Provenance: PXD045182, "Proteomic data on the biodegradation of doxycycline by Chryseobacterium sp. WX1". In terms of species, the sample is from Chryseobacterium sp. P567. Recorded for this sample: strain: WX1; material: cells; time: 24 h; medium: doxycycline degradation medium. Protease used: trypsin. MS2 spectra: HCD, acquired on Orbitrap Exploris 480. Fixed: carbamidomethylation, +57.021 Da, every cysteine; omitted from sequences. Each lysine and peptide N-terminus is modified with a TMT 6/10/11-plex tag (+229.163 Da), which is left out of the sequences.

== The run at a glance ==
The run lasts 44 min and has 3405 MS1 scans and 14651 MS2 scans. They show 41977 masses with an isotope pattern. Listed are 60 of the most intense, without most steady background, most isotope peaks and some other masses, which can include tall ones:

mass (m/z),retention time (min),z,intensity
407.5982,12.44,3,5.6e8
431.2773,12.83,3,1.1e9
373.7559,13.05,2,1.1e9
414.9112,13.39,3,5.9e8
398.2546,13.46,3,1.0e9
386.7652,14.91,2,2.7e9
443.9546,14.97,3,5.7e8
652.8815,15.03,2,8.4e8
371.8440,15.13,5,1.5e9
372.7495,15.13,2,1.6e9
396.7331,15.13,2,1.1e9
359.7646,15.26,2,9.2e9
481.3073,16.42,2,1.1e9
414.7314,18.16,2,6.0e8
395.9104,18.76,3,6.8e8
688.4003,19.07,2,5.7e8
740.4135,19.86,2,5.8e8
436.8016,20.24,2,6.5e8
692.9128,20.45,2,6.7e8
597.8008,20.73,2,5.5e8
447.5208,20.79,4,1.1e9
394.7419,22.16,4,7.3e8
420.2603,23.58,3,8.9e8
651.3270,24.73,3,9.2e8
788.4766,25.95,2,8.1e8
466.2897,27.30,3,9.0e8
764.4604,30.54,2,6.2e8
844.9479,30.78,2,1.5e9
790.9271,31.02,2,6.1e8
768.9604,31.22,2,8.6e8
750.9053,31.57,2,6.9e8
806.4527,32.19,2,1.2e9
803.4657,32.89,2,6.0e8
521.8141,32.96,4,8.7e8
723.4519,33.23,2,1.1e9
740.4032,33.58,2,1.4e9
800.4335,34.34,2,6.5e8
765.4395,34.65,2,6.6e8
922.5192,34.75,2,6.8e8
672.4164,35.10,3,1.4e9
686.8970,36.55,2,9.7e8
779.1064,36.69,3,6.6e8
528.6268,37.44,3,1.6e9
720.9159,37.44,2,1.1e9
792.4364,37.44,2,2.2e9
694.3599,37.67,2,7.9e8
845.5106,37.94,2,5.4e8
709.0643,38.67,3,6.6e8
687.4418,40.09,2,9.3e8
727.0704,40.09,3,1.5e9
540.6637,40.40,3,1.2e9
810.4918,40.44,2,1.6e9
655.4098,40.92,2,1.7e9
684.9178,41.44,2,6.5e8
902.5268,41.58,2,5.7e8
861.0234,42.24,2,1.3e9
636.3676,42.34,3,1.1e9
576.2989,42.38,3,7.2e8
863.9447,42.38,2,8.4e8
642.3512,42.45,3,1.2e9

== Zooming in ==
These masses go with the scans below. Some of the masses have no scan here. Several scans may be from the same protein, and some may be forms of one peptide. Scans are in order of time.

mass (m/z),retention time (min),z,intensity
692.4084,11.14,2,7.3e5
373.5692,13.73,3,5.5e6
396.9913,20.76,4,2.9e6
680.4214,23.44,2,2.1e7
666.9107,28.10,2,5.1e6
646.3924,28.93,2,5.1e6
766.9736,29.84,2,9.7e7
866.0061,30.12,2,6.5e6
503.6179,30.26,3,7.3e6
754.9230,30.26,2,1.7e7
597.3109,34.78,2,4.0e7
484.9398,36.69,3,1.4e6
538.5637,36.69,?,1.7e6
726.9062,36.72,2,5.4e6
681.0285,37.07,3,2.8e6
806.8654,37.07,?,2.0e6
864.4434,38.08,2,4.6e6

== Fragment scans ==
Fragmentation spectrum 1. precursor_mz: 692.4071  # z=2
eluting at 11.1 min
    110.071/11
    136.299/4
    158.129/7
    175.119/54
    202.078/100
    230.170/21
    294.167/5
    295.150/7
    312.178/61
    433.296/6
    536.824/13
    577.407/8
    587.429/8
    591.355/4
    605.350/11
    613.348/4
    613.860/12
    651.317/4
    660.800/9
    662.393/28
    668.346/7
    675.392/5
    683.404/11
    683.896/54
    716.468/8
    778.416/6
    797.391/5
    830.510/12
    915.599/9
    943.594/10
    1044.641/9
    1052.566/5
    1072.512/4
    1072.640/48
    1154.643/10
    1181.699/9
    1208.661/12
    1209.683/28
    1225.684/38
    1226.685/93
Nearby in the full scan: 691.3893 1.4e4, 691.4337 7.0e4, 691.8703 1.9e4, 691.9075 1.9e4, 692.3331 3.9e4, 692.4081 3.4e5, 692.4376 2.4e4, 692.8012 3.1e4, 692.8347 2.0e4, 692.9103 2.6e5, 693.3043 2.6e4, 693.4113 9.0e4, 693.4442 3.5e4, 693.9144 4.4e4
Sequence: KENIEHR
Confidence: 0.99
From: DUF2490 domain-containing protein (EU348_02985, A0A411DIK2, Chryseobacterium indologenes)
Annotation:
175.12 → y1
312.18 → y2
668.35 → y5
797.39 → y6
587.43 → b1
716.47 → b2
830.51 → b3
943.59 → b4
1072.64 → b5
536.82 → b5++
1209.68 → b6
605.35 → b6++
294.17 → y2-H2O
295.15 → y2-NH3
651.32 → y5-NH3
915.60 → a4
1044.64 → a5
1181.70 → a6
683.40 → p-H2O++
683.90 → p-NH3++
110.07 → Imm-H
230.17 → whole tag

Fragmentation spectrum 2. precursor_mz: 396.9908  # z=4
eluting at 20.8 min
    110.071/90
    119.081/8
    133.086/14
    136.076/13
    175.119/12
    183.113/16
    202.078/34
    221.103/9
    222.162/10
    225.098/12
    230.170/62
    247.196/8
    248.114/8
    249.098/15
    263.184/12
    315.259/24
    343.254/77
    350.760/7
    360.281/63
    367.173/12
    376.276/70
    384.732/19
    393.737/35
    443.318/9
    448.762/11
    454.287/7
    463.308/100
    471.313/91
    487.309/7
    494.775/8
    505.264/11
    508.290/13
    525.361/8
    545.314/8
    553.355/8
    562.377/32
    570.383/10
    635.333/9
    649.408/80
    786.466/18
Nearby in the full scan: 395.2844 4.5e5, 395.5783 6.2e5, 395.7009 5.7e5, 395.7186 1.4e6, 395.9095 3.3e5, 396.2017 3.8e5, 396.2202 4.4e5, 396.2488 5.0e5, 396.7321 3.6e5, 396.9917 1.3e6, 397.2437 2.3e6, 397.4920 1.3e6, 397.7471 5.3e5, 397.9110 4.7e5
Sequence: LQVTQHSVSK
Confidence: 0.99
From: Orotate phosphoribosyltransferase (pyrE, A0A411DKJ6, Chryseobacterium indologenes)
Annotation:
376.28 → y1
463.31 → y2
562.38 → y3
649.41 → y4
786.47 → y5
393.74 → y5++
508.29 → y7++
343.25 → b1
471.31 → b2
570.38 → b3
384.73 → y5-H2O++
448.76 → y6-H2O++
454.29 → b2-NH3
553.36 → b3-NH3
315.26 → a1
443.32 → a2
225.10 → internal HS
367.17 → internal TQH
110.07 → Imm-H
230.17 → whole tag

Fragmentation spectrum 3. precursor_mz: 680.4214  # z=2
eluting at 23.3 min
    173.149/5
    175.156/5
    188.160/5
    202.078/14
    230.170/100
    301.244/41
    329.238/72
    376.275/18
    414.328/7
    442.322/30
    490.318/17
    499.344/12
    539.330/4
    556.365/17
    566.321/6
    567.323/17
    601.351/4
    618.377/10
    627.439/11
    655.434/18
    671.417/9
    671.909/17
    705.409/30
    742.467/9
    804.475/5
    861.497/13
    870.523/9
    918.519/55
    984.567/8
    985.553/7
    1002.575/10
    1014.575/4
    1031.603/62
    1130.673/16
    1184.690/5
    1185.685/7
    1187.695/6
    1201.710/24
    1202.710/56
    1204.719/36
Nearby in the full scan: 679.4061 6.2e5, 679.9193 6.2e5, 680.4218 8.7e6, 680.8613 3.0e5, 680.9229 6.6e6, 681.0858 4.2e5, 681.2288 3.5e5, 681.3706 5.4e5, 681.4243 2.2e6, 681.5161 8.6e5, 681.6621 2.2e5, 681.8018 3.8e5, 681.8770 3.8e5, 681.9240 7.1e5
Sequence: VIGGVSQNK
Confidence: 0.99
From: Orotate phosphoribosyltransferase (pyrE, A0A411DKJ6, Chryseobacterium indologenes)
Annotation:
376.28 → y1
490.32 → y2
618.38 → y3
705.41 → y4
804.48 → y5
861.50 → y6
918.52 → y7
1031.60 → y8
329.24 → b1
442.32 → b2
499.34 → b3
556.37 → b4
655.43 → b5
742.47 → b6
870.52 → b7
984.57 → b8
601.35 → y3-NH3
1014.58 → y8-NH3
301.24 → a1
414.33 → a2
627.44 → a5
671.42 → p-H2O++
671.91 → p-NH3++
230.17 → whole tag

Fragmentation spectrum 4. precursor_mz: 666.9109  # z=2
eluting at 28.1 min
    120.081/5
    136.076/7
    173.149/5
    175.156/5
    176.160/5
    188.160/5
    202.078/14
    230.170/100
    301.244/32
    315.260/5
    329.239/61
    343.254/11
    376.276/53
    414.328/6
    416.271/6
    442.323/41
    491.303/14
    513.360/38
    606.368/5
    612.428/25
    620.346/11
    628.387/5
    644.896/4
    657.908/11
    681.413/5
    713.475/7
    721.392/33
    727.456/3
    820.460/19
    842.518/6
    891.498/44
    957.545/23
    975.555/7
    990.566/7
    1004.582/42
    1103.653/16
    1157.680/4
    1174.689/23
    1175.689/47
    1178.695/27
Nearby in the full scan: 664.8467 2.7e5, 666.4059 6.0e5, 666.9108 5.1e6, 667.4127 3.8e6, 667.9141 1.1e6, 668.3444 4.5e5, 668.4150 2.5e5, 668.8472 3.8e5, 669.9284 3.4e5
Sequence: LVGEVTEK
Confidence: 0.98
From: Polyprenyl synthetase family protein (EU348_10115, A0A411DMC8, Chryseobacterium indologenes)
Annotation:
376.28 → y1
606.37 → y3
891.50 → y6
990.57 → y7
343.25 → b1
442.32 → b2
628.39 → b4
727.46 → b5
957.55 → b7
315.26 → a1
414.33 → a2
657.91 → p-H2O++
230.17 → whole tag

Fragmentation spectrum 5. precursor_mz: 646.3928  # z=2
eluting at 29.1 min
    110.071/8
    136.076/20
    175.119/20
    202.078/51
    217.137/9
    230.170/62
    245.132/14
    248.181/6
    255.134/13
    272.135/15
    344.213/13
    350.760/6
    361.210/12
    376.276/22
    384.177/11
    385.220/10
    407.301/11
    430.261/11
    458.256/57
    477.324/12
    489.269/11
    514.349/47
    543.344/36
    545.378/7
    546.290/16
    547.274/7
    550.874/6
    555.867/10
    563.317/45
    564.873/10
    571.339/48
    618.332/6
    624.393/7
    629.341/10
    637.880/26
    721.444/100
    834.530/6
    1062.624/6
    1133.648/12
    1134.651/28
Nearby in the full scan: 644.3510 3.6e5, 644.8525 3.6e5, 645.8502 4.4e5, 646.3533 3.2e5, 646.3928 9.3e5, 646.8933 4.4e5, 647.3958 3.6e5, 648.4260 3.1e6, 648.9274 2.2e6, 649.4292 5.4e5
Sequence: NNIPFTK
Confidence: 0.99
From: DUF2490 domain-containing protein (EU348_02985, A0A411DIK2, Chryseobacterium indologenes)
Annotation:
376.28 → y1
477.32 → y2
624.39 → y3
721.44 → y4
834.53 → y5
344.21 → b1
458.26 → b2
571.34 → b3
430.26 → a2
543.34 → a3
637.88 → p-NH3++
230.17 → whole tag

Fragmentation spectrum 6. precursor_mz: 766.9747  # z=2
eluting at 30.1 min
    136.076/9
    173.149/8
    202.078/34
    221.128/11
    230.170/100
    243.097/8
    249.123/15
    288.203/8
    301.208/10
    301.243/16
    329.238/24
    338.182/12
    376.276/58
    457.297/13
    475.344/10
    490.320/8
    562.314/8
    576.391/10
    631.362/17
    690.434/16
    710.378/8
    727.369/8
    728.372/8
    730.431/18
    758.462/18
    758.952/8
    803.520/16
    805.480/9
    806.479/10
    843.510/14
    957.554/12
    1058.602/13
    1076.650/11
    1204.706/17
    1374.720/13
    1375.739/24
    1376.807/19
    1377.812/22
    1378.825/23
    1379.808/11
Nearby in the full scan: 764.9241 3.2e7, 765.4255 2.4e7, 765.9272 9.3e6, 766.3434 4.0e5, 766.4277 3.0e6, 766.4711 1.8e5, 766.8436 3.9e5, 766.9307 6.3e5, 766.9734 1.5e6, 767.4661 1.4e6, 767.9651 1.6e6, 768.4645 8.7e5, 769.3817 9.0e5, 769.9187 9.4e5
Sequence: VQSSVLNTVK
Confidence: 0.99
From: Thioredoxin (EG352_14165, A0AAD0YTS6, Chryseobacterium indologenes)
Annotation:
376.28 → y1
475.34 → y2
576.39 → y3
690.43 → y4
803.52 → y5
1076.65 → y8
1204.71 → y9
329.24 → b1
457.30 → b2
631.36 → b4
730.43 → b5
843.51 → b6
957.55 → b7
1058.60 → b8
301.24 → a1
758.46 → p-NH3++
230.17 → whole tag

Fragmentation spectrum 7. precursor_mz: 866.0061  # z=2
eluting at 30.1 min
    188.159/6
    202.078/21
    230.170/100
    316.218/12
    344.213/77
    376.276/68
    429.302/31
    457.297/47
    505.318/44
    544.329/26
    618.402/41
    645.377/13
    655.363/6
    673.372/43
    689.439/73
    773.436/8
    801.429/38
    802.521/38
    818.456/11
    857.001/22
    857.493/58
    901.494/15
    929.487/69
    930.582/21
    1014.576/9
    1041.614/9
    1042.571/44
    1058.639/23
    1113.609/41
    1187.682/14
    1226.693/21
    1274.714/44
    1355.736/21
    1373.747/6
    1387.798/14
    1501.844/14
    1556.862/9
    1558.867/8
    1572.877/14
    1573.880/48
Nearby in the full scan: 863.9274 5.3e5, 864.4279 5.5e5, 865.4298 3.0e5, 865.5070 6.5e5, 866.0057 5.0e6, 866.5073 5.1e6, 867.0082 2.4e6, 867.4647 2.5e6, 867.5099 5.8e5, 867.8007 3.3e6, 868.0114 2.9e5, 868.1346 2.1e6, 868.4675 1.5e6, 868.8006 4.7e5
Sequence: no reliable match

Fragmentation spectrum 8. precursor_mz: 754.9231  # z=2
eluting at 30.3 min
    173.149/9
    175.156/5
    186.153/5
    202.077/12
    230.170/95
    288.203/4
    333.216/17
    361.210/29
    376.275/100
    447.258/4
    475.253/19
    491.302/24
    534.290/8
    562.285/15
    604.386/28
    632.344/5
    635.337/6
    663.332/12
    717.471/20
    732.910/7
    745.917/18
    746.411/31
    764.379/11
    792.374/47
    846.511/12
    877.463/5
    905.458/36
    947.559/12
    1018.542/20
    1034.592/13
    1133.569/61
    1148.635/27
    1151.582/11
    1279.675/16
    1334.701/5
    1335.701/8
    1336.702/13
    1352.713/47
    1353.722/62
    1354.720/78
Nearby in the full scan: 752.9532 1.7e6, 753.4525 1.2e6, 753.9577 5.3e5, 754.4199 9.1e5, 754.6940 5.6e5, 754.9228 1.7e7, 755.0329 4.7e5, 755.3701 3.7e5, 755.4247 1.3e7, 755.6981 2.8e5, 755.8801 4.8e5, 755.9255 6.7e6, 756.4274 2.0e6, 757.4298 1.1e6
Sequence: MNSTEILDK
Confidence: 0.99
From: Taurine catabolism dioxygenase TauD (EU348_10555, A0A411DMK7, Chryseobacterium indologenes)
Annotation:
376.28 → y1
491.30 → y2
604.39 → y3
717.47 → y4
846.51 → y5
947.56 → y6
1034.59 → y7
1148.64 → y8
361.21 → b1
475.25 → b2
562.29 → b3
663.33 → b4
792.37 → b5
905.46 → b6
1018.54 → b7
1133.57 → b8
333.22 → a1
447.26 → a2
534.29 → a3
635.34 → a4
764.38 → a5
877.46 → a6
745.92 → p-H2O++
746.41 → p-NH3++
230.17 → whole tag

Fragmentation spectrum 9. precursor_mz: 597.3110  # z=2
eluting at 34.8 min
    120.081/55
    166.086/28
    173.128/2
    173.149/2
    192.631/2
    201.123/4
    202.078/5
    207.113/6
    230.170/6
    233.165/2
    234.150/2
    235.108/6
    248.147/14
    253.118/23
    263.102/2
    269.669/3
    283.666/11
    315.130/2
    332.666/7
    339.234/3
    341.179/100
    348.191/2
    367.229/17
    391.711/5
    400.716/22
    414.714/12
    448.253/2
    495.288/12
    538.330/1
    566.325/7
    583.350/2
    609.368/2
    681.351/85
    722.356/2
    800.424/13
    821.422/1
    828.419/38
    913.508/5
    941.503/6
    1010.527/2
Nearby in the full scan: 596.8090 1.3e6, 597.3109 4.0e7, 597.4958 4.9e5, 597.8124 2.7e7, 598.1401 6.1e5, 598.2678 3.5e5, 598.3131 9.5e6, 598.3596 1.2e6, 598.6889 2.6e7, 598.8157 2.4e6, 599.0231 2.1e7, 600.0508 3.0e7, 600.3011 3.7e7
Sequence: HQADFLSF
Confidence: 0.99
From: Taurine catabolism dioxygenase TauD (EU348_10555, A0A411DMK7, Chryseobacterium indologenes)
Annotation:
166.09 → y1
253.12 → y2
367.23 → b1
495.29 → b2
566.33 → b3
681.35 → b4
341.18 → b4++
828.42 → b5
414.71 → b5++
941.50 → b6
235.11 → y2-H2O
348.19 → y3-H2O
332.67 → b4-NH3++
1010.53 → b7-H2O
339.23 → a1
538.33 → a3
800.42 → a5
913.51 → a6
173.13 → internal LS-CO
201.12 → internal LS
263.10 → internal DF
315.13 → internal QAD
120.08 → Imm-F
230.17 → whole tag

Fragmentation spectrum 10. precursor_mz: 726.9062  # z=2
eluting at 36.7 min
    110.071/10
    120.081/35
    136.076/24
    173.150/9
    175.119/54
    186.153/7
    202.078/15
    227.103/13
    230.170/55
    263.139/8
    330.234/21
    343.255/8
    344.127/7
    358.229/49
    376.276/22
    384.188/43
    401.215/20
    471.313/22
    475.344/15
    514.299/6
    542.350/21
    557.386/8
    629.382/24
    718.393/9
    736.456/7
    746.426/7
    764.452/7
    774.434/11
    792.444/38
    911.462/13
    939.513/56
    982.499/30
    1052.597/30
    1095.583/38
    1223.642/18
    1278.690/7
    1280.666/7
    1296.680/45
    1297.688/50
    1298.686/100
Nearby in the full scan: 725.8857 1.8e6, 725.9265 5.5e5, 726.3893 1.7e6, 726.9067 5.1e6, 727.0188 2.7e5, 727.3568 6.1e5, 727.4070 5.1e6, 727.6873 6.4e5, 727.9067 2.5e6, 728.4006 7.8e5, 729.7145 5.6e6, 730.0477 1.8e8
Sequence: QLASYFLPER
Confidence: 0.99
From: Taurine catabolism dioxygenase TauD (EU348_10555, A0A411DMK7, Chryseobacterium indologenes)
Annotation:
175.12 → y1
401.22 → y3
514.30 → y4
911.46 → y7
982.50 → y8
1095.58 → y9
358.23 → b1
471.31 → b2
542.35 → b3
629.38 → b4
792.44 → b5
939.51 → b6
1052.60 → b7
1278.69 → b9
384.19 → y3-NH3
774.43 → b5-H2O
330.23 → a1
764.45 → a5
718.39 → p-NH3++
227.10 → internal PE
120.08 → Imm-F
136.08 → Imm-Y
230.17 → whole tag

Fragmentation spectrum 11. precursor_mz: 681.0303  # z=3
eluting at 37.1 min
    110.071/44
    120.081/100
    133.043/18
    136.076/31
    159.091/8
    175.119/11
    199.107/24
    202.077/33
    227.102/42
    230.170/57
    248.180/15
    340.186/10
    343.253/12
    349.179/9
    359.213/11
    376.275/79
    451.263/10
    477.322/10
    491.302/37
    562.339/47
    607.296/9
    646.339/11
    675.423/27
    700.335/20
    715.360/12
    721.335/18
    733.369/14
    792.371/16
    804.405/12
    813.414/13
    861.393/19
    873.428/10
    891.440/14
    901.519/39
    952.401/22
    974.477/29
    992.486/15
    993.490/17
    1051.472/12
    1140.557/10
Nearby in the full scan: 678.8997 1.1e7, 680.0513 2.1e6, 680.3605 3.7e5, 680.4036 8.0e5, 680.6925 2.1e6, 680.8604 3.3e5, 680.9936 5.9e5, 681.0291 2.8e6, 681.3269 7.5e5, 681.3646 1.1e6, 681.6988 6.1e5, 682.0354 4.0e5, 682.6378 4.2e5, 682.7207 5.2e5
Sequence: EWTSASTFPELADK selected as M+1
Confidence: 0.99
From: a variant or close relative of CusA/CzcA family heavy metal efflux RND transporter (EG352_07705, A0AAD0YVE4, Chryseobacterium indologenes)
Annotation:
376.28 → y1
491.30 → y2
562.34 → y3
675.42 → y4
901.52 → y6
451.26 → y6++
359.21 → b1
646.34 → b3
733.37 → b4
804.41 → b5
891.44 → b6
992.49 → b7
715.36 → b4-H2O
873.43 → b6-H2O
974.48 → b7-H2O
199.11 → internal PE-CO
227.10 → internal PE
340.19 → internal PEL
120.08 → Imm-F
159.09 → Imm-W
230.17 → whole tag
993.49 → b7 M+1

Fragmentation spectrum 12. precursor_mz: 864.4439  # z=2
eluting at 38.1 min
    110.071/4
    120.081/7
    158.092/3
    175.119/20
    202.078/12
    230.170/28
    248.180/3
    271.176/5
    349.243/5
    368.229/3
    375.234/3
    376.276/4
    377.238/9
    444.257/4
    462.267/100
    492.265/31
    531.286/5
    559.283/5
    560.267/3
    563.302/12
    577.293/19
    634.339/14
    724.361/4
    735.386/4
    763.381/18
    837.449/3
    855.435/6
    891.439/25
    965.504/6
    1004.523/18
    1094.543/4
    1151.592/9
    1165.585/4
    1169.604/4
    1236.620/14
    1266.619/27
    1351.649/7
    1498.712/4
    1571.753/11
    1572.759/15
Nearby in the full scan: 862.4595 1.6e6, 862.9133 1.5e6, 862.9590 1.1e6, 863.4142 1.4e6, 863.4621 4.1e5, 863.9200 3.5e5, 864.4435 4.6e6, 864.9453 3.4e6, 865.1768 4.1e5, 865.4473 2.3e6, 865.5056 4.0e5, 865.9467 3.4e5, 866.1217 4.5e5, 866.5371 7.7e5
Sequence: FDAAEQLFN[+0.9840]SSIR
Confidence: 0.99
From: Taurine catabolism dioxygenase TauD (EU348_10555, A0A411DMK7, Chryseobacterium indologenes)
Annotation:
175.12 → y1
375.23 → y3
462.27 → y4
577.29 → y5
724.36 → y6
837.45 → y7
965.50 → y8
1094.54 → y9
1165.59 → y10
1236.62 → y11
1351.65 → y12
377.24 → b1
492.27 → b2
563.30 → b3
634.34 → b4
763.38 → b5
891.44 → b6
1004.52 → b7
1151.59 → b8
1266.62 → b9
158.09 → y1-NH3
271.18 → y2-NH3
444.26 → y4-H2O
559.28 → y5-H2O
560.27 → y5-NH3
349.24 → a1
735.39 → a5
855.44 → p-H2O++
120.08 → Imm-F
230.17 → whole tag

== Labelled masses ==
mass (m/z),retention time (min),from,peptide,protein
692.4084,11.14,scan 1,KENIEHR,DUF2490 domain-containing protein (A0A411DIK2)
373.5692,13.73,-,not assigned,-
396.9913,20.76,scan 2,LQVTQHSVSK,pyrE
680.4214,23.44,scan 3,VIGGVSQNK,pyrE
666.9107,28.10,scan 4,LVGEVTEK,Polyprenyl synthetase family protein (A0A411DMC8)
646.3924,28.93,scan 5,NNIPFTK,DUF2490 domain-containing protein (A0A411DIK2)
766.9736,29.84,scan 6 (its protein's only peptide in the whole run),VQSSVLNTVK,Thioredoxin (A0AAD0YTS6) (rests on one peptide)
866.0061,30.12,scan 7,not assigned,-
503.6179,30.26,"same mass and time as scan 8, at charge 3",MNSTEILDK,Taurine catabolism dioxygenase TauD (A0A411DMK7)
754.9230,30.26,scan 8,MNSTEILDK,Taurine catabolism dioxygenase TauD (A0A411DMK7)
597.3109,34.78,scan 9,HQADFLSF,Taurine catabolism dioxygenase TauD (A0A411DMK7)
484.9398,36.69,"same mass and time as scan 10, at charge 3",QLASYFLPER,Taurine catabolism dioxygenase TauD (A0A411DMK7)
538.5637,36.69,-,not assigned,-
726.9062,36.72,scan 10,QLASYFLPER,Taurine catabolism dioxygenase TauD (A0A411DMK7)
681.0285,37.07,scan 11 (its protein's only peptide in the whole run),EWTSASTFPELADK selected as M+1,a variant or close relative of CusA/CzcA family heavy metal efflux RND transporter (A0AAD0YVE4) (rests on one peptide)
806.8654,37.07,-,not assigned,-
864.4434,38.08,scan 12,FDAAEQLFN[+0.9840]SSIR,Taurine catabolism dioxygenase TauD (A0A411DMK7)

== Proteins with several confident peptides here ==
- Scans 1 and 5: 2 peptides of DUF2490 domain-containing protein (EU348_02985, A0A411DIK2, Chryseobacterium indologenes). These scans cover residues 98-104 and 218-224 of its 225 residues.
- Scans 2 and 3: 2 peptides of Orotate phosphoribosyltransferase (pyrE, A0A411DKJ6, Chryseobacterium indologenes). These scans cover residues 214-223 and 373-381 of its 459 residues.
- Scans 8, 9, 10 and 12: 4 peptides of Taurine catabolism dioxygenase TauD (EU348_10555, A0A411DMK7, Chryseobacterium indologenes). These scans cover residues 1-9, 57-66, 178-185 and 252-264 of its 365 residues.